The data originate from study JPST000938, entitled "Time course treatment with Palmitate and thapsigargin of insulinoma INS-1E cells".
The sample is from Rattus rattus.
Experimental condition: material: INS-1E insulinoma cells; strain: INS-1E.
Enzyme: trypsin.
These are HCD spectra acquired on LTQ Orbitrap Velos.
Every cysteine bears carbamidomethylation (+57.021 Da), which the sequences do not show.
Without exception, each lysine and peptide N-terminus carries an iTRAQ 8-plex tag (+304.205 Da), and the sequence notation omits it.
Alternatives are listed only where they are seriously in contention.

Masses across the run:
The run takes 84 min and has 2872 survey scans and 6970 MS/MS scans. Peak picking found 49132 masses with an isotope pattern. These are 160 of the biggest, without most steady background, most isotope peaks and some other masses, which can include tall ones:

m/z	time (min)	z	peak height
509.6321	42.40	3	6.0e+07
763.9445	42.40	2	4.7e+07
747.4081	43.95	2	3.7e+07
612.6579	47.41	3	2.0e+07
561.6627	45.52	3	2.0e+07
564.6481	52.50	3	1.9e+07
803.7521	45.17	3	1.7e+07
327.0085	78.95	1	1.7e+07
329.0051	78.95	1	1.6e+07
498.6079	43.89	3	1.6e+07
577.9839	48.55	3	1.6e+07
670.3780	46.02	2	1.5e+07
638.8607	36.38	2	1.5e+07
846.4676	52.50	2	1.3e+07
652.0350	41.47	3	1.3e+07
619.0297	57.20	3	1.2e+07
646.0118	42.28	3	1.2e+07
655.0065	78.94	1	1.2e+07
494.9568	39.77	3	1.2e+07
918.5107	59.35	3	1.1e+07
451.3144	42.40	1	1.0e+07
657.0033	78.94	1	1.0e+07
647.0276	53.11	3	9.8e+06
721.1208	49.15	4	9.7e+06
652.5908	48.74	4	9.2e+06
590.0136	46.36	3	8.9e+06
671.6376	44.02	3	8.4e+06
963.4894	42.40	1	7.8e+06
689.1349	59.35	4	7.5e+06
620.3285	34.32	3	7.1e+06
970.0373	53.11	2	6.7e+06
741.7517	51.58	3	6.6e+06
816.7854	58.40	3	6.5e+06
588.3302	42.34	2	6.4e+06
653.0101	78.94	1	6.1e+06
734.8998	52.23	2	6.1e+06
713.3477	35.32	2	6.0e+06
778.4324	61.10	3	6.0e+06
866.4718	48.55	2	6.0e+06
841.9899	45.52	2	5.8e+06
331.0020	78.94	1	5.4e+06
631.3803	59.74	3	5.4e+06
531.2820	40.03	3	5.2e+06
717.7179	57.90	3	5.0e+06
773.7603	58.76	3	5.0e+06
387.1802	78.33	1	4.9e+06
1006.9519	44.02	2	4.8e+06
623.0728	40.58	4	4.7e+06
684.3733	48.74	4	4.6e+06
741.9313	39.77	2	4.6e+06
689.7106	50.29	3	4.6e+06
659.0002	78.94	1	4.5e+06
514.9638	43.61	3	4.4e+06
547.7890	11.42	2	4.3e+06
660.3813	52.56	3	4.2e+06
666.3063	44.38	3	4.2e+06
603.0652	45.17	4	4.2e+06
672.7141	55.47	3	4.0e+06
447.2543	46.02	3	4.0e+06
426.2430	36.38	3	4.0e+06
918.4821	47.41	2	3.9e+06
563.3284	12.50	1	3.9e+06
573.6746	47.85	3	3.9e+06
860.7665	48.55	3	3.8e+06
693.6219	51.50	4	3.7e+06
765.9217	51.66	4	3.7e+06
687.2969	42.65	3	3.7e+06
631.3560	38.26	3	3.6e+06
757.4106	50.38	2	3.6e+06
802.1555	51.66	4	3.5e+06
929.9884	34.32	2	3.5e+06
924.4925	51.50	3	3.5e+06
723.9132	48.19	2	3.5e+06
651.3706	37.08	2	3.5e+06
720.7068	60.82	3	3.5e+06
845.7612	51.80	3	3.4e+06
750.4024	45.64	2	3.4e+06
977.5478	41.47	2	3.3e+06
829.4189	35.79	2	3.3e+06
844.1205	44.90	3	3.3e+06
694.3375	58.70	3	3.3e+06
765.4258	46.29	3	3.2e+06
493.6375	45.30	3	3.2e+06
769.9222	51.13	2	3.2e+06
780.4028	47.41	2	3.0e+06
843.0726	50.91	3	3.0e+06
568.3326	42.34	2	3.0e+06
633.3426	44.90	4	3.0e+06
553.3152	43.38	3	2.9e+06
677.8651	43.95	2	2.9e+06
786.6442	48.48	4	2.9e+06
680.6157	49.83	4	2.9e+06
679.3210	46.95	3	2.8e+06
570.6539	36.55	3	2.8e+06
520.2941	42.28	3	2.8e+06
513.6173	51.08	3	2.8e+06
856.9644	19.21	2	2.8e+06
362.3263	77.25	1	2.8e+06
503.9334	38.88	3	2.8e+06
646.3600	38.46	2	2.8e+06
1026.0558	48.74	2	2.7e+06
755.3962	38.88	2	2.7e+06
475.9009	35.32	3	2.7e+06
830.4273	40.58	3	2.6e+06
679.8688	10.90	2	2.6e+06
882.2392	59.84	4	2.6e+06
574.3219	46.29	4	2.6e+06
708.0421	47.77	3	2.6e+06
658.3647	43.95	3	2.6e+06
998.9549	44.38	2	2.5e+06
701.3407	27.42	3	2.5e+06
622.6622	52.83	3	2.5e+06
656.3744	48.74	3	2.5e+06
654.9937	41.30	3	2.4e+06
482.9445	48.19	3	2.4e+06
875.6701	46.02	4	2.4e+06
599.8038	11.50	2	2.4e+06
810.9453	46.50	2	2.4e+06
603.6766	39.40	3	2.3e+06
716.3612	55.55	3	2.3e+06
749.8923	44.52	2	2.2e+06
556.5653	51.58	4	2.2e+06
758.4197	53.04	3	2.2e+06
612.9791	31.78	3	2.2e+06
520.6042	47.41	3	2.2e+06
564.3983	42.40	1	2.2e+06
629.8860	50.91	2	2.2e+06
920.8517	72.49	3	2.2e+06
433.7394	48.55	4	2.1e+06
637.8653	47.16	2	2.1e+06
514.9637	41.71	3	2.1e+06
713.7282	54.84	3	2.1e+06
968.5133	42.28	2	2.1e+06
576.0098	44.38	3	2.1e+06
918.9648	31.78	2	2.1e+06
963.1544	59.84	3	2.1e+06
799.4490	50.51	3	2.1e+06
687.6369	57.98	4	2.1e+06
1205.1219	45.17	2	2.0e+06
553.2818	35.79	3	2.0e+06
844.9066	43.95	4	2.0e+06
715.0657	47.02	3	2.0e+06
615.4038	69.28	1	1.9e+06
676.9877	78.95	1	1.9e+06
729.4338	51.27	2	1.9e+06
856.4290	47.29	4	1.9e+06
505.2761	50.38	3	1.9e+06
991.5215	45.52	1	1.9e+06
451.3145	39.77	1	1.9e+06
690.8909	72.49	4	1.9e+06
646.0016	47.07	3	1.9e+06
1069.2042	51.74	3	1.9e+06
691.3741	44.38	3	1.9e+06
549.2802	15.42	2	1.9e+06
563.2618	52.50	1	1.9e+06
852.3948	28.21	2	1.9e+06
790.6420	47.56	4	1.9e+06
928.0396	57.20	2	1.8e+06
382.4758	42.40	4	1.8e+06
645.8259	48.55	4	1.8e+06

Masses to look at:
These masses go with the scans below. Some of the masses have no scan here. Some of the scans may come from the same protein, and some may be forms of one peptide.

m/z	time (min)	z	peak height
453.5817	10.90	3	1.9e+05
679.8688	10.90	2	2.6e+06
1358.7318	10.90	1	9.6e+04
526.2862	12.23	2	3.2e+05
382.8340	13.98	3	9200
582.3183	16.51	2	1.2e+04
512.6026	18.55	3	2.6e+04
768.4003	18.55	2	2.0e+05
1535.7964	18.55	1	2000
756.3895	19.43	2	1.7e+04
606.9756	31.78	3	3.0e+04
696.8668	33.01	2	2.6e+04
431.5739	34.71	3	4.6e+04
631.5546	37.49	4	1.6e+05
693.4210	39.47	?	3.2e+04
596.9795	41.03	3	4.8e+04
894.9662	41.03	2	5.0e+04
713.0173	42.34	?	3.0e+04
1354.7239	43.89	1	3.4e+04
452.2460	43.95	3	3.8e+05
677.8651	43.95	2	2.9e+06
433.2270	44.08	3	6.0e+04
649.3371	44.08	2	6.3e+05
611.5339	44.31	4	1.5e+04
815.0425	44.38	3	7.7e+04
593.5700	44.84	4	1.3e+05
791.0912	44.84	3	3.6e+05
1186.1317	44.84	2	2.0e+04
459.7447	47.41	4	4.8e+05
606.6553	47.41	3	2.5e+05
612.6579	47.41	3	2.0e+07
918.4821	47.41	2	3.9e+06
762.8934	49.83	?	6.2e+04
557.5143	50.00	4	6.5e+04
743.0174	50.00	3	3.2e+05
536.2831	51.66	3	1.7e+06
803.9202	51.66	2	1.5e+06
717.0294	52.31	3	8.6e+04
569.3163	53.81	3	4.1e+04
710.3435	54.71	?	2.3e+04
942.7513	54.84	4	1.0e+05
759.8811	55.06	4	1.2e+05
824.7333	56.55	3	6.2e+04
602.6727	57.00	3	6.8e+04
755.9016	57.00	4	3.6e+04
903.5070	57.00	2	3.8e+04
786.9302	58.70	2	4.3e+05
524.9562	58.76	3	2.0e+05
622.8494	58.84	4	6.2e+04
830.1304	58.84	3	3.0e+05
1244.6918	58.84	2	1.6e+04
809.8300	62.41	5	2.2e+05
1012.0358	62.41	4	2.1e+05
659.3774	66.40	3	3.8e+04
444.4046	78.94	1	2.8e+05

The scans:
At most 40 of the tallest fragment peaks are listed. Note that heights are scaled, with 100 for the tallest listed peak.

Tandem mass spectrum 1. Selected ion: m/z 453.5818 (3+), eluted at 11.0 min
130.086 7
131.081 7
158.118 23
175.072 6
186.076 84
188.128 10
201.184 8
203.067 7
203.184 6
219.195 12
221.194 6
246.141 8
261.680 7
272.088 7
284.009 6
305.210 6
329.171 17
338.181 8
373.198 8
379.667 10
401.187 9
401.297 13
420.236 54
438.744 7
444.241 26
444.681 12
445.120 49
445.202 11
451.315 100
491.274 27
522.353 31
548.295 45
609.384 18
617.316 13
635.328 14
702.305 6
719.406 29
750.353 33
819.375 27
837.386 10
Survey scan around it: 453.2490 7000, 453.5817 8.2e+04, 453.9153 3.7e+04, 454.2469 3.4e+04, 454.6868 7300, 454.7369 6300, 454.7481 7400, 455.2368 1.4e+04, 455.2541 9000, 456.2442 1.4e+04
Best candidate: DAGSDSAK (prob. 99%)
Protein: Protein disulfide-isomerase (P4hb, P04785, Rattus norvegicus)
Matched peaks: internal SD-CO (175.072); internal SD (203.067); y_2^2 (261.680); whole tag (305.210); b_1 (420.236); y_1 (451.315); b_2 (491.274); y_2 (522.353); b_3 (548.295); y_3 (609.384); b_4-H2O (617.316); b_4 (635.328); b_5 (750.353); b_6-H2O (819.375); b_6 (837.386)

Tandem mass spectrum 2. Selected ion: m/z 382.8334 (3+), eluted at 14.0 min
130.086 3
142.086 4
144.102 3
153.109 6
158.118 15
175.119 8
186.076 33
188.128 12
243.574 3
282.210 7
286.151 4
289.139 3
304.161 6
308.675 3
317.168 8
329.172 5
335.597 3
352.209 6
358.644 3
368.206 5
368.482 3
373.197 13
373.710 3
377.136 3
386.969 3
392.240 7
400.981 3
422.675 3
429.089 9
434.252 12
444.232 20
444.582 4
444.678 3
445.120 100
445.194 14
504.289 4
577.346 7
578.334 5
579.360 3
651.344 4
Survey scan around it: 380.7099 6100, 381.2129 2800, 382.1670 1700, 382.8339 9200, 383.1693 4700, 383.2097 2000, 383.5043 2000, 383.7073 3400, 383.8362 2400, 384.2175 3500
Best candidate: no confident match

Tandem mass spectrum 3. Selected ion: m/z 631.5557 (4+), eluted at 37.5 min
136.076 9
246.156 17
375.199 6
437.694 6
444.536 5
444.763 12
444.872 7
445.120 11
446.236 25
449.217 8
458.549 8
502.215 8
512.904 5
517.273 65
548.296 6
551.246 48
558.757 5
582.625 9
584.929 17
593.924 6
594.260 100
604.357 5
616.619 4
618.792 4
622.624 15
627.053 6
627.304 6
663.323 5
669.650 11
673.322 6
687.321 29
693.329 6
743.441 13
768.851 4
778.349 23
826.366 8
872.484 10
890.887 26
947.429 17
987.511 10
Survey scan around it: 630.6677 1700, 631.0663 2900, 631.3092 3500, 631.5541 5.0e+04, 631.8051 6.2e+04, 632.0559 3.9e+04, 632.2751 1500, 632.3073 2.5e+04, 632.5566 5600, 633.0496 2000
Best candidate: QDDDQRSSHYDELLAAEAR (prob. 99%)
Protein: Staphylococcal nuclease domain-containing protein 1 (Snd1, Q66X93, Rattus norvegicus)
Matched peaks: imm(Y) (136.076); y_2 (246.156); y_3 (375.199); y_4 (446.236); b_9^3 (458.549); b_10^3 (512.904); y_5 (517.273); b_2 (548.296); b_11^3 (551.246); y_15^3 (582.625); b_12^3 (594.260); b_8^2 (618.792); prec-H2O^4 (627.053); prec-NH3^4 (627.304); b_3 (663.323); b_14^3 (669.650); b_9^2 (687.321); b_15^3 (693.329); y_7 (743.441); b_10^2 (768.851); b_4 (778.349); b_11^2 (826.366); y_8 (872.484); b_12^2 (890.887); b_13^2 (947.429); y_9 (987.511)

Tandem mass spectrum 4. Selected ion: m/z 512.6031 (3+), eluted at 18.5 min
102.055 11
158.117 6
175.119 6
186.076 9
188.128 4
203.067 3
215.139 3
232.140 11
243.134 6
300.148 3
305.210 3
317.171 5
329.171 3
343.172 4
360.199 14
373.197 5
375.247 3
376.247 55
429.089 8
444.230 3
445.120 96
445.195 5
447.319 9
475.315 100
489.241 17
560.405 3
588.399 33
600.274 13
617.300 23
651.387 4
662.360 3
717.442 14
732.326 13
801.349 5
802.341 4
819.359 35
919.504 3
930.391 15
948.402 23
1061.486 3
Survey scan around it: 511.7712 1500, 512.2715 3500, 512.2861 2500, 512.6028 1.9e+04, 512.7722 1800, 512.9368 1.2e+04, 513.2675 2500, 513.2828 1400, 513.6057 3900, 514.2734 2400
Best candidate: AVIESDQEQGR (prob. 99%)
Protein: Secernin-1 (Scrn1, Q6AY84, Rattus norvegicus)
Matched peaks: imm(E) (102.055); y_1 (175.119); internal SD (203.067); internal IE-CO (215.139); y_2 (232.140); internal IE (243.134); y_5-H2O^2 (300.148); whole tag (305.210); y_3-NH3 (343.172); y_3 (360.199); b_1 (376.247); internal IESD (445.195); a_2 (447.319); b_2 (475.315); y_4 (489.241); a_3 (560.405); b_3 (588.399); y_5-NH3 (600.274); y_5 (617.300); b_4 (717.442); y_6 (732.326); y_7-H2O (801.349); y_7-H2O 13C (802.341); y_7 (819.359); b_6 (919.504); y_8-H2O (930.391); y_8 (948.402); y_9 (1061.486)

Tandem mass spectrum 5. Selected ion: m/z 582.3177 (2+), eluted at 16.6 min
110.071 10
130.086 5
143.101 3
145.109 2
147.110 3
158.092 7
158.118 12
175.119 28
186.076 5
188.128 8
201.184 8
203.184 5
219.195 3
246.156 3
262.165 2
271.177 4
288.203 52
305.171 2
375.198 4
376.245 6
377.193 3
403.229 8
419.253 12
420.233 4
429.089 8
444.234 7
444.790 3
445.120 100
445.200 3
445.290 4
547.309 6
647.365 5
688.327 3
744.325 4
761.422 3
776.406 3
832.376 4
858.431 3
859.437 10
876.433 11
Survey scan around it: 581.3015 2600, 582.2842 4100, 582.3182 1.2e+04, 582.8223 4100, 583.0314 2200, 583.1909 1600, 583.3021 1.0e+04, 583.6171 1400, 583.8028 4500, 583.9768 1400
Best candidate: NQVDDIR (prob. 99%)
Protein: Auxilin (Dnajc6, A0A8I6AMT9, Rattus norvegicus)
Matched peaks: y_1-NH3 (158.092); y_1 (175.119); y_2-NH3 (271.177); y_2 (288.203); y_3 (403.229); b_1 (419.253); b_2 (547.309); b_4 (761.422); b_5-H2O (858.431); b_5 (876.433)

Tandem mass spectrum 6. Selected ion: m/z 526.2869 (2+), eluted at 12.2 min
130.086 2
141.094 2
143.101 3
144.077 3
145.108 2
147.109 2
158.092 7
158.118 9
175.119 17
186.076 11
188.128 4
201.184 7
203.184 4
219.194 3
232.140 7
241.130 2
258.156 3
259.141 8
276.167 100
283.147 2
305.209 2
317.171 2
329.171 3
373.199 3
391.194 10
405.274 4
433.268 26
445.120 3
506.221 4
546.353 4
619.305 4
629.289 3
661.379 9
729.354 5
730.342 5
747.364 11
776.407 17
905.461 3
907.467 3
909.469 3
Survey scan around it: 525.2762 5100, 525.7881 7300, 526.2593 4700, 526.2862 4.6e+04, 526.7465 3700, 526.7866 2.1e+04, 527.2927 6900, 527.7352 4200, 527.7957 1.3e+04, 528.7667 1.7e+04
Best candidate: GADLDTR (prob. 65%) / GALDDTR (prob. 10%)
Protein: Netrin receptor UNC5A (Unc5a, O08721, Rattus norvegicus), if the peptide is right
Matched peaks, assuming the first: y_1-NH3 (158.092); y_1 (175.119); y_2-H2O (258.156); y_2-NH3 (259.141); y_2 (276.167); whole tag (305.209); y_3 (391.194); a_2 (405.274); b_2 (433.268); y_5 (619.305); b_4 (661.379); b_5 (776.407)

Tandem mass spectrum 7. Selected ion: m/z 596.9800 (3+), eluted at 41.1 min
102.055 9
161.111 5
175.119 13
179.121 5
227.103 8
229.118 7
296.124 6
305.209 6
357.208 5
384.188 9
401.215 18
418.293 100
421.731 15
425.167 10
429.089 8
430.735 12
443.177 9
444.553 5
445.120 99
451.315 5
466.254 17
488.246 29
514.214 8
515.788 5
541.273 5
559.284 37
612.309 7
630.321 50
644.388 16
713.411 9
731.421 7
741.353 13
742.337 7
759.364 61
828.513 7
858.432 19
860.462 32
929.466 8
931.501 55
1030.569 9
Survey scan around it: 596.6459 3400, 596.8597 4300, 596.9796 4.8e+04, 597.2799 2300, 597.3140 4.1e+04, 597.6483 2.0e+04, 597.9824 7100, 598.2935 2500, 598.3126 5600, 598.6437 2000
Best candidate: LPESEAVEAASPER (prob. 99%)
Protein: Threonylcarbamoyl-AMP synthase (Yrdc, Q499R4, Rattus norvegicus)
Matched peaks: imm(E) (102.055); y_1 (175.119); internal PE (227.103); internal VE (229.118); whole tag (305.209); y_3-NH3 (384.188); y_3 (401.215); b_1 (418.293); internal PESE (443.177); y_4 (488.246); internal PESEA (514.214); y_5-H2O (541.273); y_5 (559.284); y_6-H2O (612.309); y_6 (630.321); b_3 (644.388); b_4-H2O (713.411); b_4 (731.421); y_7-H2O (741.353); y_7-NH3 (742.337); y_7 (759.364); y_8 (858.432); b_5 (860.462); y_9 (929.466); b_6 (931.501); b_7 (1030.569)

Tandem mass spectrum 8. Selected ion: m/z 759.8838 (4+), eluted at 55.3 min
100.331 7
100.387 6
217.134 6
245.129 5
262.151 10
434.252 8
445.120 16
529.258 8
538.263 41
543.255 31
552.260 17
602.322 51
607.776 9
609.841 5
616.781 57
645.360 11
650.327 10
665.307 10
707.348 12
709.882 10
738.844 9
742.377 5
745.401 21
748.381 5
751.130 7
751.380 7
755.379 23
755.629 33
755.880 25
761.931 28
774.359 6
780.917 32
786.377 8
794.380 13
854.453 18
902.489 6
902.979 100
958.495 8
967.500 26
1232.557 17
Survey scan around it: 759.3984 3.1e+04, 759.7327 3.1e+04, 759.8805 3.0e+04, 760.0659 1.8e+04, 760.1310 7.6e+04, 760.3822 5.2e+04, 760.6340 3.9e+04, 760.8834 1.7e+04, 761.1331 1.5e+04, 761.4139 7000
Best candidate: ETDGSET[Dehydrated]PEPFAAEAKFFTESR (prob. 55%) / ETDGSE[Dehydrated]TPEPFAAEAKFFTESR (prob. 20%) / ETDGSETPE[Dehydrated]PFAAEAKFFTESR (prob. 5%)
Protein: Staphylococcal nuclease domain-containing protein 1 (Snd1, Q66X93, Rattus norvegicus)
Matched peaks, assuming the first: internal PF-CO (217.134); internal PF (245.129); y_2 (262.151); b_1 (434.252); y_13^3 (602.322); y_7^2 (609.841); y_8^2 (645.360); b_3 (650.327); b_4 (707.348); y_9^2 (709.882); y_10^2 (745.401); y_17^3 (748.381); prec-H2O^4 (755.379); prec-NH3^4 (755.629); prec-NH3^4 13C (755.880); y_11^2 (780.917); y_6 (786.377); b_5 (794.380); y_12^2 (854.453); y_13^2 (902.979); y_14-H2O^2 (958.495); y_14^2 (967.500); b_9 (1232.557)

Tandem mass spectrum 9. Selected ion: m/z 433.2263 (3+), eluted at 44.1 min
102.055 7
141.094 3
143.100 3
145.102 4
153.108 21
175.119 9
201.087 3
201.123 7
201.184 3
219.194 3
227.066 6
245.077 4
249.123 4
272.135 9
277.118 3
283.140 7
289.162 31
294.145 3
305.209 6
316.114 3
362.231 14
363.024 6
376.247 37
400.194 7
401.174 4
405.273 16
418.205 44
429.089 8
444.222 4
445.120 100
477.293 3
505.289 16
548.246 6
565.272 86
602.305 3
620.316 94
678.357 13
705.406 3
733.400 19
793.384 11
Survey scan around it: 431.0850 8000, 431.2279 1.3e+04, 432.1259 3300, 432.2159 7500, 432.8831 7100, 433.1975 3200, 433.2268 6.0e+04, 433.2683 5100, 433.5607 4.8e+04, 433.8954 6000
Best candidate: AEDLFENR (prob. 99%)
Protein: La ribonucleoprotein 4B (Larp4b, A0A8I6AUI4, Rattus norvegicus)
Matched peaks: imm(E) (102.055); y_1 (175.119); internal ED-H2O (227.066); internal ED (245.077); internal FE-CO (249.123); y_2-NH3 (272.135); internal FE (277.118); y_4^2 (283.140); y_2 (289.162); whole tag (305.209); b_1 (376.247); y_3-H2O (400.194); y_3-NH3 (401.174); y_3 (418.205); a_2 (477.293); b_2 (505.289); y_4-NH3 (548.246); y_4 (565.272); b_3-H2O (602.305); b_3 (620.316); y_5 (678.357); a_4 (705.406); b_4 (733.400); y_6 (793.384)

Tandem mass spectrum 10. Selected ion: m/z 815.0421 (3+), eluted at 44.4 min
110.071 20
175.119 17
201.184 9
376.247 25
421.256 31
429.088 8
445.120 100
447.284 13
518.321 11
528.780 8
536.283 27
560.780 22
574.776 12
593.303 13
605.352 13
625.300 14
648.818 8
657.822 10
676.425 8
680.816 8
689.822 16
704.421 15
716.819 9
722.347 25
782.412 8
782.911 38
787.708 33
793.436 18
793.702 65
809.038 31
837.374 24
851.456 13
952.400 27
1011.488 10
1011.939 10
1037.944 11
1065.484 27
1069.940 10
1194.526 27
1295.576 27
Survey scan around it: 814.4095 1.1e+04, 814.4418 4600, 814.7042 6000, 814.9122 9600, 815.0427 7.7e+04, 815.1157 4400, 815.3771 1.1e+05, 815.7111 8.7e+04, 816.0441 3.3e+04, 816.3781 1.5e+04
Best candidate: AAASVM[Oxidation]CHTELDDADDFVR (prob. 99%)
Protein: Testis expressed 30 (Tex30, A0A8I5ZZM4, Rattus norvegicus)
Matched peaks: imm(H) (110.071); y_1 (175.119); b_1 (376.247); y_3 (421.256); b_2 (447.284); b_3 (518.321); y_4 (536.283); b_8^2 (574.776); b_4 (605.352); b_9^2 (625.300); a_5 (676.425); b_10-H2O^2 (680.816); b_10^2 (689.822); b_5 (704.421); y_12^2 (716.819); y_6 (722.347); prec-CH4SO^3 (793.702); prec-H2O^3 (809.038); y_7 (837.374); b_6 (851.456); y_8 (952.400); b_7 (1011.488); b_16^2 (1011.939); y_9 (1065.484); y_10 (1194.526); y_11 (1295.576)

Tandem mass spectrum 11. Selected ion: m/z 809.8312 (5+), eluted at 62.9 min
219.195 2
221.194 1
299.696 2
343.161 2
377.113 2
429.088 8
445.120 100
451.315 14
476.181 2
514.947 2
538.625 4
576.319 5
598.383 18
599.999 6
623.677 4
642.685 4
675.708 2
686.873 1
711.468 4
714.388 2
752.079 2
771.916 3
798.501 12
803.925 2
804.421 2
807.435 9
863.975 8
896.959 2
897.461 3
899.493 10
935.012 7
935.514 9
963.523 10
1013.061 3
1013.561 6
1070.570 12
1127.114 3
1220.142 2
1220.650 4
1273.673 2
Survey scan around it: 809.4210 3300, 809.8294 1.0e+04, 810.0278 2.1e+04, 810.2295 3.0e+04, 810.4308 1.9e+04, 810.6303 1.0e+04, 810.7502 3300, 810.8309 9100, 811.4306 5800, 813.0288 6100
Best candidate: M[Oxidation]VKEETAEALAAGVDIGEFSVGGM[Oxidation]DVSLFK (prob. 99%)
Protein: UDP-glucose:glycoprotein glucosyltransferase 1 (Uggt1, Q9JLA3, Rattus norvegicus)
Matched peaks: y_2^2 (299.696); internal AGVD (343.161); internal GGM[Oxidation]D (377.113); y_1 (451.315); y_2 (598.383); y_10^2 (686.873); y_3 (711.468); b_8^2 (771.916); y_4 (798.501); y_12^2 (803.925); y_12^2 13C (804.421); b_9^2 (807.435); b_10^2 (863.975); y_14^2 (896.959); y_14^2 13C (897.461); b_11^2 (899.493); b_12^2 (935.012); b_12^2 13C (935.514); b_13^2 (963.523); b_14^2 (1013.061); b_14^2 13C (1013.561); b_15^2 (1070.570); b_16^2 (1127.114); b_18^2 (1220.142); b_18^2 13C (1220.650); y_9 (1273.673)

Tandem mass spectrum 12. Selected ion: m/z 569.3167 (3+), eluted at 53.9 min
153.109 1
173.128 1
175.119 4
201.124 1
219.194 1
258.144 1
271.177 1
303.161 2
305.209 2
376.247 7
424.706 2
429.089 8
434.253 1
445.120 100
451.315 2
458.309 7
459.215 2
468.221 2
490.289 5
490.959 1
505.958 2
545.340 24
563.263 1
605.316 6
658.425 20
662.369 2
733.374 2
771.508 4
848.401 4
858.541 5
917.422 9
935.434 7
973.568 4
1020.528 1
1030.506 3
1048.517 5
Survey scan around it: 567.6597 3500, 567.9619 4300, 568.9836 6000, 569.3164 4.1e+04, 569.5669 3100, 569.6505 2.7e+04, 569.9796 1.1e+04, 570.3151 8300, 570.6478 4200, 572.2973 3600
Best candidate: ANDQDSLISGILR (prob. 99%)
Protein: TBC1 domain family, member 15 (Tbc1d15, F7EZ89, Rattus norvegicus)
Matched peaks: internal SL-CO (173.128); y_1 (175.119); internal SL (201.124); internal ISG (258.144); y_2-NH3 (271.177); whole tag (305.209); b_1 (376.247); y_4 (458.309); b_2 (490.289); y_5 (545.340); b_3 (605.316); y_6 (658.425); b_4 (733.374); y_7 (771.508); b_5 (848.401); y_8 (858.541); b_6-H2O (917.422); b_6 (935.434); y_9 (973.568); a_7 (1020.528); b_7-H2O (1030.506); b_7 (1048.517)

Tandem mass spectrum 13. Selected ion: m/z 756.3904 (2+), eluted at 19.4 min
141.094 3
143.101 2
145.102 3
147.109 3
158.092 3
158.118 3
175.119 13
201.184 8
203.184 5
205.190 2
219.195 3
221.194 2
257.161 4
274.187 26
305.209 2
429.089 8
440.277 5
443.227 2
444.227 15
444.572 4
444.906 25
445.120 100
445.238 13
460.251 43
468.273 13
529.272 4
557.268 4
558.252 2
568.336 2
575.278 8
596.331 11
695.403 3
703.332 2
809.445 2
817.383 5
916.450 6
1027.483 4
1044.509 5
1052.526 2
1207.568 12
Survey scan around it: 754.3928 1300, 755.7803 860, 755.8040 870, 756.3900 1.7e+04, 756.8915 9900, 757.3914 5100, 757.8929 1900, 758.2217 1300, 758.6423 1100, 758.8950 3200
Best candidate: YQVNQN[Deamidated]GEVR (prob. 99%)
Protein: 5'-3' exoribonuclease 1 (Xrn1, D4ABN8, Rattus norvegicus)
Matched peaks: y_1-NH3 (158.092); y_1 (175.119); y_2-NH3 (257.161); y_2 (274.187); whole tag (305.209); a_1 (440.277); y_4-NH3 (443.227); y_4 (460.251); b_1 (468.273); y_5-H2O (557.268); y_5-NH3 (558.252); a_2 (568.336); y_5 (575.278); b_2 (596.331); b_3 (695.403); y_6 (703.332); b_4 (809.445); y_7 (817.383); y_8 (916.450); y_9-NH3 (1027.483); y_9 (1044.509); b_6 (1052.526)

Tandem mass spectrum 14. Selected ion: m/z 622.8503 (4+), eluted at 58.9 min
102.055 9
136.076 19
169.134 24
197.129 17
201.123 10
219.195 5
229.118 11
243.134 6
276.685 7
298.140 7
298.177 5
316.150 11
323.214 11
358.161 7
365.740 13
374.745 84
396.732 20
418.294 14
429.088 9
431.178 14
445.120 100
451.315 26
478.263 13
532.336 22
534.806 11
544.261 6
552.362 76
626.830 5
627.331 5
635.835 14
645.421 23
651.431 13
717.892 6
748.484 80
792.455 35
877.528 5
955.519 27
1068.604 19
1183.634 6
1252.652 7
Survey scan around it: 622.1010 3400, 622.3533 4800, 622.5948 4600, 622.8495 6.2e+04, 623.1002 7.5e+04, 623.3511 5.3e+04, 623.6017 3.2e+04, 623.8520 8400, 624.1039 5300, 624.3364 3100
Best candidate: LNLM[Oxidation]YIDSIDLEPVTK (prob. 99%)
Protein: CTP synthase 2 (Ctps2, Q5U2N0, Rattus norvegicus)
Matched peaks: imm(E) (102.055); imm(Y) (136.076); internal PV-CO (169.134); internal PV (197.129); internal SI (201.123); internal ID (229.118); internal LE (243.134); y_2^2 (276.685); internal IDS-H2O (298.140); internal PVT (298.177); internal IDS (316.150); internal DLE (358.161); y_4-H2O^2 (365.740); y_4^2 (374.745); b_1 (418.294); internal DSID (431.178); y_1 (451.315); b_2 (532.336); y_2 (552.362); b_3 (645.421); y_3 (651.431); y_4 (748.484); b_4 (792.455); y_5 (877.528); b_5 (955.519); b_6 (1068.604); b_7 (1183.634); b_8-H2O (1252.652)

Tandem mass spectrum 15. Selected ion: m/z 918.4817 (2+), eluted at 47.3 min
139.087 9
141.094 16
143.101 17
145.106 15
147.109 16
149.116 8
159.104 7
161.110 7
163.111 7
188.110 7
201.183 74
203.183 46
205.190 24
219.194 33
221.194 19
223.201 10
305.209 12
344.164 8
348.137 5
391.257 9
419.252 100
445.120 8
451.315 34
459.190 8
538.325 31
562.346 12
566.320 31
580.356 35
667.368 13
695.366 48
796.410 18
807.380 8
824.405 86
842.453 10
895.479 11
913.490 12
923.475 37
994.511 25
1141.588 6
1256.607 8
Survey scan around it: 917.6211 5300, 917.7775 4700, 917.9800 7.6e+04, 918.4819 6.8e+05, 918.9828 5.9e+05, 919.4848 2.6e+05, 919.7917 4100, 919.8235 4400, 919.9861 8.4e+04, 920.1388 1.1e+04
Best candidate: NFEEVAFDEK (prob. 99%)
Protein: Protein disulfide-isomerase (P4hb, P04785, Rattus norvegicus)
Matched peaks: whole tag (305.209); a_1 (391.257); b_1 (419.252); y_1 (451.315); a_2 (538.325); y_2-H2O (562.346); b_2 (566.320); y_2 (580.356); a_3 (667.368); b_3 (695.366); a_4 (796.410); b_4-NH3 (807.380); b_4 (824.405); y_4 (842.453); y_5-H2O (895.479); y_5 (913.490); b_5 (923.475); b_6 (994.511); b_7 (1141.588); b_8 (1256.607)

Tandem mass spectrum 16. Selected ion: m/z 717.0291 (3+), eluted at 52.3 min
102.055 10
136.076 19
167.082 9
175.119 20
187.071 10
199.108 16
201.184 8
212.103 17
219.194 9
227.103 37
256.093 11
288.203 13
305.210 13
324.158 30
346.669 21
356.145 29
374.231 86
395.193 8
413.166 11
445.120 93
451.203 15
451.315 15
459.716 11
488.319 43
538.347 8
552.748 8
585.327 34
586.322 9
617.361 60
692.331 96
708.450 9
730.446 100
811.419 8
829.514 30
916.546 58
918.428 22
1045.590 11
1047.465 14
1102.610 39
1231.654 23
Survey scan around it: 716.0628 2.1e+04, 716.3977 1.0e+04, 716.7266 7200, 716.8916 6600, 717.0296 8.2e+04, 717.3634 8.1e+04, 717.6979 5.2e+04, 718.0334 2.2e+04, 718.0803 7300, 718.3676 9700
Best candidate: CP[Oxidation]NPEEGESVLELSLR (prob. 75%)
Protein: RCG40012, isoform CRA_a (Pgm2l1, A6I6M0, Rattus norvegicus), if the peptide is right
Matched peaks: imm(E) (102.055); y_1 (175.119); internal EG (187.071); internal PE-CO (199.108); internal NP (212.103); internal PE (227.103); y_2 (288.203); whole tag (305.210); internal PEE (356.145); internal PEEG (413.166); y_4 (488.319); y_5 (617.361); b_3 (692.331); y_6 (730.446); y_7 (829.514); y_8 (916.546); b_5 (918.428); y_9 (1045.590); b_6 (1047.465); y_10 (1102.610); y_11 (1231.654)

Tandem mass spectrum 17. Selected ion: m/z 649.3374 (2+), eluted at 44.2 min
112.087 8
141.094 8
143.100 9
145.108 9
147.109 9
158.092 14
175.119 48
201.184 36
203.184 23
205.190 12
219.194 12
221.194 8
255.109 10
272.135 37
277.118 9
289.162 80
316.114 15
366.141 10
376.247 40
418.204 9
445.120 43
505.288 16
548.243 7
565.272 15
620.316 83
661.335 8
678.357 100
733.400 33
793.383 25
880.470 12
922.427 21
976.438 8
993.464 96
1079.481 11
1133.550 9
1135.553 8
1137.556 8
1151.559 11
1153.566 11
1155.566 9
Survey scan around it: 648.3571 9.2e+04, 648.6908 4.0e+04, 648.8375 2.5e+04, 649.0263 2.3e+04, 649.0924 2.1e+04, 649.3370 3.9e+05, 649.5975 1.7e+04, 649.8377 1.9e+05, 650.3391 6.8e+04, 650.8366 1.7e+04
Same neutral mass as scan 9, in a different charge state and at about the same time. Recurring here: scan 9's b_3, b_4, y_1, y_2, y_3, y_4, y_5 and y_6.
Best candidate: AEDLFENR (prob. 99%)
Protein: La ribonucleoprotein 4B (Larp4b, A0A8I6AUI4, Rattus norvegicus)
Matched peaks: imm(R-NH3) (112.087); y_1-NH3 (158.092); y_1 (175.119); y_2-NH3 (272.135); internal FE (277.118); y_2 (289.162); b_1 (376.247); y_3 (418.204); b_2 (505.288); y_4-NH3 (548.243); y_4 (565.272); b_3 (620.316); y_5-NH3 (661.335); y_5 (678.357); b_4 (733.400); y_6 (793.383); b_5 (880.470); y_7 (922.427)

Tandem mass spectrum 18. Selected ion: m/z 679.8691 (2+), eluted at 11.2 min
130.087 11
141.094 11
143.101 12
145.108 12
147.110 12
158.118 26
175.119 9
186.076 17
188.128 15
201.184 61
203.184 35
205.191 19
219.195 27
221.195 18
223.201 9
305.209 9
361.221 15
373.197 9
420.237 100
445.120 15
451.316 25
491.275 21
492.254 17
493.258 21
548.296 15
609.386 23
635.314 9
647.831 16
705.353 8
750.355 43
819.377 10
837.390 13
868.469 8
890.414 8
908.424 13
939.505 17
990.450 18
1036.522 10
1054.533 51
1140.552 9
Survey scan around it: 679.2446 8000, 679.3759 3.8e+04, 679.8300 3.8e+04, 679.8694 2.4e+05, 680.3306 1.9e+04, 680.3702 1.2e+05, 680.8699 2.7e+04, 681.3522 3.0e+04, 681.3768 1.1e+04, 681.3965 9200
The same neutral mass as scan 1, at another charge and at about the same time. Recurring here: scan 1's b_1, b_2, b_3, b_5, b_6, y_1 and y_3.
Best candidate: DAGSDSAK (prob. 99%)
Protein: Protein disulfide-isomerase (P4hb, P04785, Rattus norvegicus)
Matched peaks: whole tag (305.209); b_1 (420.237); y_1 (451.316); b_2 (491.275); b_3 (548.296); y_3 (609.386); b_5 (750.355); b_6-H2O (819.377); b_6 (837.390); y_6 (868.469); b_7-H2O (890.414); b_7 (908.424); y_7 (939.505)

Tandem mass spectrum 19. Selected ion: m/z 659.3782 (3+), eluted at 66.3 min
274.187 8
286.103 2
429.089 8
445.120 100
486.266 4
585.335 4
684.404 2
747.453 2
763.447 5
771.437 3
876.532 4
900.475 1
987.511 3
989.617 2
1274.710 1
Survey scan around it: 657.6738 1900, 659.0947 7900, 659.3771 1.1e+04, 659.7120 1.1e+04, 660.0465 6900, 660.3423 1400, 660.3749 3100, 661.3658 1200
Best candidate: unassigned

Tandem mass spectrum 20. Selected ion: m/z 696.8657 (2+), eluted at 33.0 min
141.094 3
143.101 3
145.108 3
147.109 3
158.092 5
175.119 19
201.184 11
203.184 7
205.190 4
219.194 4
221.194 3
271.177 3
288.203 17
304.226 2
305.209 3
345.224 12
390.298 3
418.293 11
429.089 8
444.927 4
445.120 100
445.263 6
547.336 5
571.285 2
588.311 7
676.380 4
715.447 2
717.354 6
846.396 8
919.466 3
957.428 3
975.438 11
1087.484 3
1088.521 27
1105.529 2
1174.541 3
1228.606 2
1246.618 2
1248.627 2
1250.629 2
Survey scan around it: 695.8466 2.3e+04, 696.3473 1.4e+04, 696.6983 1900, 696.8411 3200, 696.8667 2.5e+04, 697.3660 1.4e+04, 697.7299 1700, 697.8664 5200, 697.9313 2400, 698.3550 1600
Best candidate: LEEENEGLR (prob. 99%)
Protein: Microtubule crosslinking factor 2 (Mtcl2, A0A8I5ZZ05, Rattus norvegicus)
Matched peaks: y_1-NH3 (158.092); y_1 (175.119); y_2-NH3 (271.177); y_2 (288.203); whole tag (305.209); y_3 (345.224); a_1 (390.298); b_1 (418.293); b_2 (547.336); y_5-NH3 (571.285); y_5 (588.311); b_3 (676.380); y_6 (717.354); y_7 (846.396); b_5 (919.466); y_8-H2O (957.428); y_8 (975.438); b_7 (1105.529)

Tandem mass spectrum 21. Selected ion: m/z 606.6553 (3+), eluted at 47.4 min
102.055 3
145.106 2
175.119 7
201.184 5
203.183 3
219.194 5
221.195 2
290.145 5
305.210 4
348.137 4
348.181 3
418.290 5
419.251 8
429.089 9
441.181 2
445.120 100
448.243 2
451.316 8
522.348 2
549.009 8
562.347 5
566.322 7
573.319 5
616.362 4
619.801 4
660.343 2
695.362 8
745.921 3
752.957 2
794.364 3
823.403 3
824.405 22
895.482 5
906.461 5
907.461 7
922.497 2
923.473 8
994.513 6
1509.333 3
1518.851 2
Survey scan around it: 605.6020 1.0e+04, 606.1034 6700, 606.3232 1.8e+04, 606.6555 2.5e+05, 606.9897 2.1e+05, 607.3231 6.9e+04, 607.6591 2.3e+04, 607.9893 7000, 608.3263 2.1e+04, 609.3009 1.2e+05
Against scan 15, the neutral mass is about 18.00 Da lighter. Shared peaks include scan 15's b_1, b_2, b_3, b_4, b_5, b_6 and y_1. Shifted by that mass: that scan's y_5 to 895.482.
Best candidate: NFEEVAFD[Dehydrated]EK (prob. 55%) / NFEEVAFDE[Dehydrated]K (prob. 35%)
Protein: Protein disulfide-isomerase (P4hb, P04785, Rattus norvegicus)
Matched peaks, assuming the first: imm(E) (102.055); whole tag (305.210); b_1 (419.251); y_5^2 (448.243); y_1 (451.316); y_2-H2O (562.347); b_2 (566.322); y_3-NH3 (660.343); b_3 (695.362); b_4 (824.405); y_5 (895.482); b_5 (923.473); b_6 (994.513)

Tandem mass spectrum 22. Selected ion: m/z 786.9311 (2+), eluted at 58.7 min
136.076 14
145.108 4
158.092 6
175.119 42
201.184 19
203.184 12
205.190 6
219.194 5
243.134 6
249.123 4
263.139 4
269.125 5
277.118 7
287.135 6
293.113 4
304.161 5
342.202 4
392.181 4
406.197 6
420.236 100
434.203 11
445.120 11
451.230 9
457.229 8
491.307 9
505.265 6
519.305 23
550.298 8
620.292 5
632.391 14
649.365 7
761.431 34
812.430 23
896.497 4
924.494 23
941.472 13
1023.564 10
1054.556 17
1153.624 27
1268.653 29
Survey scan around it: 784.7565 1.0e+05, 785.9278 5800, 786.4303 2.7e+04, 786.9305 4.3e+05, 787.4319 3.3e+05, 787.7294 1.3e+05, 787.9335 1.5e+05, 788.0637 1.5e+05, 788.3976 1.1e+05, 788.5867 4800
Best candidate: DVLEYVVFER (prob. 99%)
Protein: Large ribosomal subunit protein mL45 (Mrpl45, A0A8I5ZTB9, Rattus norvegicus)
Matched peaks: imm(Y) (136.076); y_1-NH3 (158.092); y_1 (175.119); internal LE (243.134); internal FE-CO (249.123); internal YV (263.139); internal FE (277.118); y_2-NH3 (287.135); internal EY (293.113); y_2 (304.161); internal VLE (342.202); internal EYV (392.181); internal LEY (406.197); b_1 (420.236); y_3-NH3 (434.203); y_3 (451.230); a_2 (491.307); internal VLEY (505.265); b_2 (519.305); y_4 (550.298); b_3 (632.391); y_5 (649.365); b_4 (761.431); y_6 (812.430); a_5 (896.497); b_5 (924.494); y_7 (941.472); b_6 (1023.564); y_8 (1054.556); y_9 (1153.624)

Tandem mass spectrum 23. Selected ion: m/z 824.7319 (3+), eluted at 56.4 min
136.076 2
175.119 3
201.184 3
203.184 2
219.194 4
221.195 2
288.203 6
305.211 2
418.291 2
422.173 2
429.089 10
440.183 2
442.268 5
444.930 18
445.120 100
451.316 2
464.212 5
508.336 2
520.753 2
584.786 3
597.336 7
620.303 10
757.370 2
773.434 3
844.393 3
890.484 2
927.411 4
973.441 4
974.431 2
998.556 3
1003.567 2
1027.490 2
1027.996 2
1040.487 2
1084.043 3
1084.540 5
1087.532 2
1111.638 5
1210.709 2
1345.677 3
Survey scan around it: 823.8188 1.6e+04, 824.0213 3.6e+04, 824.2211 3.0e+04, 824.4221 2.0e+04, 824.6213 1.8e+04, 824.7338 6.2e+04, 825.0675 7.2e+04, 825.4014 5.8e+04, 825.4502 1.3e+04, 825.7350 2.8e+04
Best candidate: AM[Oxidation]M[Oxidation]QELQAFLESCPPDLR (prob. 90%)
Protein: AP-1 complex subunit gamma (Ap1g2, A6KGZ0, Rattus norvegicus)
Matched peaks: y_1 (175.119); y_2 (288.203); whole tag (305.211); y_5 (597.336); y_6 (757.370); y_7 (844.393); b_5 (927.411); y_8 (973.441); y_8 13C (974.431); b_6 (1040.487)

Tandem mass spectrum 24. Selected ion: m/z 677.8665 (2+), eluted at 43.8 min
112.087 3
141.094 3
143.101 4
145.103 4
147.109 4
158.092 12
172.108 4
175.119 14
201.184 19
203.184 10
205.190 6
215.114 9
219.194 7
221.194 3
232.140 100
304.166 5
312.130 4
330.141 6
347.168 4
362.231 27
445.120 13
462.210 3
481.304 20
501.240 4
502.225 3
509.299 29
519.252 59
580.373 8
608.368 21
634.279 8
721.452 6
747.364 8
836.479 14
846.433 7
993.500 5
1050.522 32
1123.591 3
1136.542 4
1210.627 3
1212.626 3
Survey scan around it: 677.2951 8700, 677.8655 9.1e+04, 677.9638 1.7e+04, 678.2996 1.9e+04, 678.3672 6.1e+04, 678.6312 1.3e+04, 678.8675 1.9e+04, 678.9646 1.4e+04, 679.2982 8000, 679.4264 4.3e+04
Best candidate: GFVLDATDGR (prob. 99%)
Protein: Carboxypeptidase D (Cpd, Q9JHW1, Rattus norvegicus)
Matched peaks: imm(R-NH3) (112.087); y_1-NH3 (158.092); y_1 (175.119); y_2-NH3 (215.114); y_2 (232.140); y_3-NH3 (330.141); y_3 (347.168); b_1 (362.231); a_2 (481.304); y_5-H2O (501.240); y_5-NH3 (502.225); b_2 (509.299); y_5 (519.252); a_3 (580.373); b_3 (608.368); y_6 (634.279); b_4 (721.452); y_7 (747.364); b_5 (836.479); y_8 (846.433); y_9 (993.500); b_8 (1123.591)

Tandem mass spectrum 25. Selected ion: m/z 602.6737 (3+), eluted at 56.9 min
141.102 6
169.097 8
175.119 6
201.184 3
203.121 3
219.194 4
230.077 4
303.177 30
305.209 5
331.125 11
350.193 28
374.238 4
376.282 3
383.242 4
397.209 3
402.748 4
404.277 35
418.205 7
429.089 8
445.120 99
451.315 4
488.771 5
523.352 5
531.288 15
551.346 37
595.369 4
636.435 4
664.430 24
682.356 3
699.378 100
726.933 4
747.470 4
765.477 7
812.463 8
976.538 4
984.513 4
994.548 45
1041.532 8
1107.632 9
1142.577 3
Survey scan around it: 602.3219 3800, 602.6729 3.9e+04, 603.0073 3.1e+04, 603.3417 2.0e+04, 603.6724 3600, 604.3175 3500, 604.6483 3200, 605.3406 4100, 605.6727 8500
Best candidate: VFLTGGDLPALDGAR (prob. 99%)
Protein: Gamma-aminobutyric acid type B receptor subunit 1 (Gabbr1, Q9Z0U4, Rattus norvegicus)
Matched peaks: internal PA-CO (141.102); internal PA (169.097); y_1 (175.119); internal GGD (230.077); y_3 (303.177); whole tag (305.209); internal TGGD (331.125); y_7^2 (350.193); a_1 (376.282); internal DLPA (397.209); b_1 (404.277); y_4 (418.205); a_2 (523.352); y_5 (531.288); b_2 (551.346); a_3 (636.435); b_3 (664.430); y_7-NH3 (682.356); y_7 (699.378); b_4-H2O (747.470); b_4 (765.477); y_8 (812.463); b_7-H2O (976.538); y_10 (984.513); b_7 (994.548); y_11 (1041.532); b_8 (1107.632); y_12 (1142.577)

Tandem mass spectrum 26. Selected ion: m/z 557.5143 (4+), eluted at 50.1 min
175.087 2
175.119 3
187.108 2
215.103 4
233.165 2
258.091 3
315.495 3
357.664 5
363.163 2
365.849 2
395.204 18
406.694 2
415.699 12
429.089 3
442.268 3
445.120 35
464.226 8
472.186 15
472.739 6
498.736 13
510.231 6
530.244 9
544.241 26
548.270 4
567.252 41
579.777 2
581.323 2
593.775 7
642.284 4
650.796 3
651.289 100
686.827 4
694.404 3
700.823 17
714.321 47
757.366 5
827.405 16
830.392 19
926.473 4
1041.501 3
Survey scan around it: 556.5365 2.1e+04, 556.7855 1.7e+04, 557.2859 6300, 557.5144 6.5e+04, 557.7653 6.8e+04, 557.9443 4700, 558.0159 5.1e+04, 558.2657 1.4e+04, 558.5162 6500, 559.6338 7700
Best candidate: HDGSEPCVDVLFGDGYR (prob. 99%)
Protein: Large ribosomal subunit protein mL53 (Mrpl53, B2RYW4, Rattus norvegicus)
Matched peaks: y_1 (175.119); internal VD-CO (187.108); internal VD (215.103); internal PC (258.091); y_6^2 (357.664); y_3 (395.204); b_5-H2O^2 (406.694); b_5^2 (415.699); b_1 (442.268); b_6^2 (464.226); internal PCVD (472.186); y_4 (510.231); b_7^2 (544.241); y_5 (567.252); b_8^2 (593.775); b_9-H2O^2 (642.284); y_11^2 (650.796); b_9^2 (651.289); b_10^2 (700.823); y_6 (714.321); b_11^2 (757.366); y_7 (827.405); b_5 (830.392); y_8 (926.473); y_9 (1041.501)

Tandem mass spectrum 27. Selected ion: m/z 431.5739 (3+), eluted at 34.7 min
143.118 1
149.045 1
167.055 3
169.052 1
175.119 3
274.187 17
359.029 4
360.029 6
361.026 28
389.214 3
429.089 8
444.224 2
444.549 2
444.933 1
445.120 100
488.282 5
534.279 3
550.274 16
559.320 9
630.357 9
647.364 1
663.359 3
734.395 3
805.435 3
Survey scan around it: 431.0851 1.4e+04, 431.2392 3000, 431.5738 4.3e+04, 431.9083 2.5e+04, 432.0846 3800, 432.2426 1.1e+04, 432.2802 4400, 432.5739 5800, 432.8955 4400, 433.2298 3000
Best candidate: none found

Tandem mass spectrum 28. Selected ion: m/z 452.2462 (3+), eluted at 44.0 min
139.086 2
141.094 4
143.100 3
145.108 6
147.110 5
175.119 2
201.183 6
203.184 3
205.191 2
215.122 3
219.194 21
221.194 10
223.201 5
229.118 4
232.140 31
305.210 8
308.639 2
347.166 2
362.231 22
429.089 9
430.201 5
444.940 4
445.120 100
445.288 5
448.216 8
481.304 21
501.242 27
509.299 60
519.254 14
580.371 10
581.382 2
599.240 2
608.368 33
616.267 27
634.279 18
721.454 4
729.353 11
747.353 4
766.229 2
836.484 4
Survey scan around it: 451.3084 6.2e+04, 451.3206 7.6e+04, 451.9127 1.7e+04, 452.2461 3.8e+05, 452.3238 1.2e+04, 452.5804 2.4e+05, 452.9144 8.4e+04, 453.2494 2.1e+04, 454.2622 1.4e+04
Same neutral mass as scan 24, at another charge and at about the same time. Recurring here: scan 24's b_4, b_5, y_1, y_2, y_3, y_5, y_6 and y_7.
Best candidate: GFVLDATDGR (prob. 99%)
Protein: Carboxypeptidase D (Cpd, Q9JHW1, Rattus norvegicus)
Matched peaks: y_1 (175.119); internal LD (229.118); y_2 (232.140); whole tag (305.210); y_6-H2O^2 (308.639); y_3 (347.166); b_1 (362.231); y_4-H2O (430.201); y_4 (448.216); a_2 (481.304); y_5-H2O (501.242); b_2 (509.299); y_5 (519.254); a_3 (580.371); a_3 13C (581.382); b_3 (608.368); y_6-H2O (616.267); y_6 (634.279); b_4 (721.454); y_7-H2O (729.353); y_7 (747.353); b_5 (836.484)

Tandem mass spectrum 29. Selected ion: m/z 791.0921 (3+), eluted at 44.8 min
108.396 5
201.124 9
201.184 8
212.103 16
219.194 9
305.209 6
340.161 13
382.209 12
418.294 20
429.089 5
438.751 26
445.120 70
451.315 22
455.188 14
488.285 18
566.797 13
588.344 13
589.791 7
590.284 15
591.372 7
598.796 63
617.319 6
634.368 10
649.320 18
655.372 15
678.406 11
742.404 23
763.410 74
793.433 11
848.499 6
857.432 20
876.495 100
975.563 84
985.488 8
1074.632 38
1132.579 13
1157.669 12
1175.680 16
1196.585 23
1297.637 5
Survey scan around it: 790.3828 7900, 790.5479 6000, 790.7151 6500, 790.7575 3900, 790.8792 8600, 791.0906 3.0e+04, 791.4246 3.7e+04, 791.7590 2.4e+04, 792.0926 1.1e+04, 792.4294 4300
Best candidate: LSEEIVVTPNQDSGM[Oxidation]K (prob. 99%)
Protein: Zinc finger CCCH domain-containing protein 14 (Zc3h14, Q7TMD5, Rattus norvegicus)
Matched peaks: internal VT (201.124); internal PN (212.103); whole tag (305.209); internal PNQ (340.161); b_1 (418.294); y_1 (451.315); internal PNQD (455.188); y_8-CH4SO^2 (566.797); y_8-H2O^2 (589.791); y_8-NH3^2 (590.284); y_3-CH4SO (591.372); y_8^2 (598.796); y_9-CH4SO^2 (617.319); b_3 (634.368); y_9^2 (649.320); y_3 (655.372); y_4-CH4SO (678.406); y_4 (742.404); b_4 (763.410); y_5-CH4SO (793.433); a_5 (848.499); y_5 (857.432); b_5 (876.495); b_6 (975.563); y_6 (985.488); b_7 (1074.632); y_8-CH4SO (1132.579); b_8-H2O (1157.669); b_8 (1175.680); y_8 (1196.585); y_9 (1297.637)

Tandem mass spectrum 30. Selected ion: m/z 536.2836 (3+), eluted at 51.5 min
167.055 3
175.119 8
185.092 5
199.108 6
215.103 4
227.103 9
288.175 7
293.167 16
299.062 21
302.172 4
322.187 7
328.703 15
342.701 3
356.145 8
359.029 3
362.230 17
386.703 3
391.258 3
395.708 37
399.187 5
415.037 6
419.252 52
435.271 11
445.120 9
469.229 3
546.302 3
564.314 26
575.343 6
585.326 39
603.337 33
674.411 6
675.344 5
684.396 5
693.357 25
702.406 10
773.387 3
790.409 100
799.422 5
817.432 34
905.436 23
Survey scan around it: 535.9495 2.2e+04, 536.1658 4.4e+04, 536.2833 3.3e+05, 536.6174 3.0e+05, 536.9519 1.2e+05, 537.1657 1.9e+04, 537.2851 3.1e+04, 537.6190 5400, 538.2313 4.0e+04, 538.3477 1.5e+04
Best candidate: GGPSVDPEELFR (prob. 99%)
Protein: DnaJ homolog subfamily A member 3, mitochondrial (Dnaja3, A6K4R9, Rattus norvegicus)
Matched peaks: y_1 (175.119); internal PS (185.092); internal PE-CO (199.108); internal VD (215.103); internal PE (227.103); y_2 (322.187); internal PEE (356.145); b_1 (362.230); y_6-H2O^2 (386.703); a_2 (391.258); y_6^2 (395.708); internal PSVD (399.187); b_2 (419.252); y_3 (435.271); internal PEEL (469.229); y_4-H2O (546.302); y_4 (564.314); a_4 (575.343); b_4-H2O (585.326); b_4 (603.337); a_5 (674.411); y_5-H2O (675.344); b_5-H2O (684.396); y_5 (693.357); b_5 (702.406); y_6-NH3 (773.387); y_6 (790.409); b_6-H2O (799.422); b_6 (817.432); y_7 (905.436)

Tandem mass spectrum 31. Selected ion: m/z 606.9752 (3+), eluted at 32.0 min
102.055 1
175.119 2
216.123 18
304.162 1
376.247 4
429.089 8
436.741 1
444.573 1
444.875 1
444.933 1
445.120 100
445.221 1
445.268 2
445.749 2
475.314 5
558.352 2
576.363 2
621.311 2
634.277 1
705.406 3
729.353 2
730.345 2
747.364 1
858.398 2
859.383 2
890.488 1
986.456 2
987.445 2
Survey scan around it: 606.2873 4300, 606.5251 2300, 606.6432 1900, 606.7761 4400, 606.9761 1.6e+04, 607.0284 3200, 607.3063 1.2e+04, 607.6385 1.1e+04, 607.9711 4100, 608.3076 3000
Best candidate: AVTEQGAE[Dehydrated]LSNEER (prob. 85%)
Protein: 14-3-3 protein theta (Ywhaq, P68255, Rattus norvegicus)
Matched peaks: imm(E) (102.055); y_1 (175.119); y_2 (304.162); b_1 (376.247); b_2 (475.314); b_3-H2O (558.352); b_3 (576.363); y_5 (634.277); b_4 (705.406); y_6-H2O (729.353); y_6-NH3 (730.345); y_6 (747.364); y_7 (858.398); b_6 (890.488); y_9 (986.456); y_9 13C (987.445)

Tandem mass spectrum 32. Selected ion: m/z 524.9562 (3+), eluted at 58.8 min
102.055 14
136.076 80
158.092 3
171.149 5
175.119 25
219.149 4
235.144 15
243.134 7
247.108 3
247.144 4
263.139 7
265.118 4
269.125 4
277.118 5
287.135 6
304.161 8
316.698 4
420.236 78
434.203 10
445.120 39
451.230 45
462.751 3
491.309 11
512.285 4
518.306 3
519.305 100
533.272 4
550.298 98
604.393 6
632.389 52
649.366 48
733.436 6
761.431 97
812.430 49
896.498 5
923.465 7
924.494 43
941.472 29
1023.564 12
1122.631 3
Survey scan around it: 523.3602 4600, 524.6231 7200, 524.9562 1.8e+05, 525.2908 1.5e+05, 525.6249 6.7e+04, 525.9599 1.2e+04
The same neutral mass as scan 22, in a different charge state and at about the same time. Shared peaks include that scan's b_6, y_1, y_2, y_3, y_4, y_5, y_6 and y_7.
Best candidate: DVLEYVVFER (prob. 99%)
Protein: Large ribosomal subunit protein mL45 (Mrpl45, A0A8I5ZTB9, Rattus norvegicus)
Matched peaks: imm(E) (102.055); imm(Y) (136.076); y_1-NH3 (158.092); y_1 (175.119); internal VF-CO (219.149); internal YV-CO (235.144); internal LE (243.134); internal VF (247.144); internal YV (263.139); internal FE (277.118); y_2-NH3 (287.135); y_2 (304.161); b_1 (420.236); y_3-NH3 (434.203); y_3 (451.230); a_2 (491.309); b_2 (519.305); y_4-NH3 (533.272); y_4 (550.298); a_3 (604.393); b_3 (632.389); y_5 (649.366); a_4 (733.436); b_4 (761.431); y_6 (812.430); a_5 (896.498); y_7-H2O (923.465); b_5 (924.494); y_7 (941.472); b_6 (1023.564); b_7 (1122.631)

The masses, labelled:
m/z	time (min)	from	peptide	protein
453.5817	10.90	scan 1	DAGSDSAK	P4hb
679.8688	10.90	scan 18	DAGSDSAK	P4hb
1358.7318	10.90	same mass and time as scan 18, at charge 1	DAGSDSAK	P4hb
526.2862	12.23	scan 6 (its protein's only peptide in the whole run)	GADLDTR (uncertain)	Unc5a, if the peptide is right (rests on one peptide)
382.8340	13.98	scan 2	unassigned	-
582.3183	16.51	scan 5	NQVDDIR	Dnajc6
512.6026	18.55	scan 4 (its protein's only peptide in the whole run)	AVIESDQEQGR	Scrn1 (rests on one peptide)
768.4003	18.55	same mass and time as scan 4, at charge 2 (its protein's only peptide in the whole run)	AVIESDQEQGR	Scrn1 (rests on one peptide)
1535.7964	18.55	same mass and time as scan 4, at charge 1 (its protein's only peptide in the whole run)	AVIESDQEQGR	Scrn1 (rests on one peptide)
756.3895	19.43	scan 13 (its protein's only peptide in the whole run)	YQVNQN[Deamidated]GEVR	Xrn1 (rests on one peptide)
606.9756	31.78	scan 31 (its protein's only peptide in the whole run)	AVTEQGAE[Dehydrated]LSNEER	Ywhaq (rests on one peptide)
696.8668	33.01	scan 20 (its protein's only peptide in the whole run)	LEEENEGLR	Mtcl2 (rests on one peptide)
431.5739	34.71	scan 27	unassigned	-
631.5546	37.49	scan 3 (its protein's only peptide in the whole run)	QDDDQRSSHYDELLAAEAR	Snd1 (rests on one peptide)
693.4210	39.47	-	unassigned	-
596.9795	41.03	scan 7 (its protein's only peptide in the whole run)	LPESEAVEAASPER	Yrdc (rests on one peptide)
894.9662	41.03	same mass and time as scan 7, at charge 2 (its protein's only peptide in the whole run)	LPESEAVEAASPER	Yrdc (rests on one peptide)
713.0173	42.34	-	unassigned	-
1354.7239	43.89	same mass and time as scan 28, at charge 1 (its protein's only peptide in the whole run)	GFVLDATDGR	Cpd (rests on one peptide)
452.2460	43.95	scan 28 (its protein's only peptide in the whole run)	GFVLDATDGR	Cpd (rests on one peptide)
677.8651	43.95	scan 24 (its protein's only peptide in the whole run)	GFVLDATDGR	Cpd (rests on one peptide)
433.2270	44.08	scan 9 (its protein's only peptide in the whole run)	AEDLFENR	Larp4b (rests on one peptide)
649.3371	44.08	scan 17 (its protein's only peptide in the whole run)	AEDLFENR	Larp4b (rests on one peptide)
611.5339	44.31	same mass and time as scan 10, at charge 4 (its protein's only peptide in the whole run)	AAASVM[Oxidation]CHTELDDADDFVR	Tex30 (rests on one peptide)
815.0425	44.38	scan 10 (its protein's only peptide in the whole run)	AAASVM[Oxidation]CHTELDDADDFVR	Tex30 (rests on one peptide)
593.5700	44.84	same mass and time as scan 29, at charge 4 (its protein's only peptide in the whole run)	LSEEIVVTPNQDSGM[Oxidation]K	Zc3h14 (rests on one peptide)
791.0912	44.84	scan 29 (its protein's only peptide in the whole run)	LSEEIVVTPNQDSGM[Oxidation]K	Zc3h14 (rests on one peptide)
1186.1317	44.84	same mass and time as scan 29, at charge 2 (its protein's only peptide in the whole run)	LSEEIVVTPNQDSGM[Oxidation]K	Zc3h14 (rests on one peptide)
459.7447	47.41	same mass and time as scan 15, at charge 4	NFEEVAFDEK	P4hb
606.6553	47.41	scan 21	NFEEVAFD[Dehydrated]EK (site uncertain)	P4hb
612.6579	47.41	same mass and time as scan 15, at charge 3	NFEEVAFDEK	P4hb
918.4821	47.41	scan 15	NFEEVAFDEK	P4hb
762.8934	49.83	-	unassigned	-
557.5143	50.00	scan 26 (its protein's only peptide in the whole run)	HDGSEPCVDVLFGDGYR	Mrpl53 (rests on one peptide)
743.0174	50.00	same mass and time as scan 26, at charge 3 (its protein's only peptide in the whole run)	HDGSEPCVDVLFGDGYR	Mrpl53 (rests on one peptide)
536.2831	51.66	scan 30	GGPSVDPEELFR	Dnaja3
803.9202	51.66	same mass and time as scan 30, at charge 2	GGPSVDPEELFR	Dnaja3
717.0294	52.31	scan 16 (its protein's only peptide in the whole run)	CP[Oxidation]NPEEGESVLELSLR (uncertain)	Pgm2l1, if the peptide is right (rests on one peptide)
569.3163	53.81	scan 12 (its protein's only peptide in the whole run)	ANDQDSLISGILR	Tbc1d15 (rests on one peptide)
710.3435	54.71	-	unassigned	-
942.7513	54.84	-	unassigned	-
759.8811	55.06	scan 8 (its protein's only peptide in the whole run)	ETDGSET[Dehydrated]PEPFAAEAKFFTESR (site uncertain)	Snd1 (rests on one peptide)
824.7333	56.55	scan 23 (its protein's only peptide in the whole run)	AM[Oxidation]M[Oxidation]QELQAFLESCPPDLR	Ap1g2 (rests on one peptide)
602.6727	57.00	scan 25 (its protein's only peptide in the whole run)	VFLTGGDLPALDGAR	Gabbr1 (rests on one peptide)
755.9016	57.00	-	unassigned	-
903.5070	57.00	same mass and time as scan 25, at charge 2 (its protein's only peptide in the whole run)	VFLTGGDLPALDGAR	Gabbr1 (rests on one peptide)
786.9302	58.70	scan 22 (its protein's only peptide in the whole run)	DVLEYVVFER	Mrpl45 (rests on one peptide)
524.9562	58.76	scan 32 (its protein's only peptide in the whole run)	DVLEYVVFER	Mrpl45 (rests on one peptide)
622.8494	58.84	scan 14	LNLM[Oxidation]YIDSIDLEPVTK	Ctps2
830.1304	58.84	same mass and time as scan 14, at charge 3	LNLM[Oxidation]YIDSIDLEPVTK	Ctps2
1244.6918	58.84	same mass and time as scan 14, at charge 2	LNLM[Oxidation]YIDSIDLEPVTK	Ctps2
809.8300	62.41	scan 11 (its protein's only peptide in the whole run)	M[Oxidation]VKEETAEALAAGVDIGEFSVGGM[Oxidation]DVSLFK	Uggt1 (rests on one peptide)
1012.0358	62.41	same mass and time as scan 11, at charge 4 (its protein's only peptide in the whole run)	M[Oxidation]VKEETAEALAAGVDIGEFSVGGM[Oxidation]DVSLFK	Uggt1 (rests on one peptide)
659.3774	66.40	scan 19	unassigned	-
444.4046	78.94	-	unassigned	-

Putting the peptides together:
- Scans 1, 15, 18 and 21: 2 peptides of Protein disulfide-isomerase (P4hb, P04785, Rattus norvegicus). These scans cover residues 165-172 and 378-387 of its 509 residues.
- Scans 3 and 8: 2 peptides of Staphylococcal nuclease domain-containing protein 1 (Snd1, Q66X93, Rattus norvegicus). These scans cover residues 233-254 and 466-484 of its 909 residues.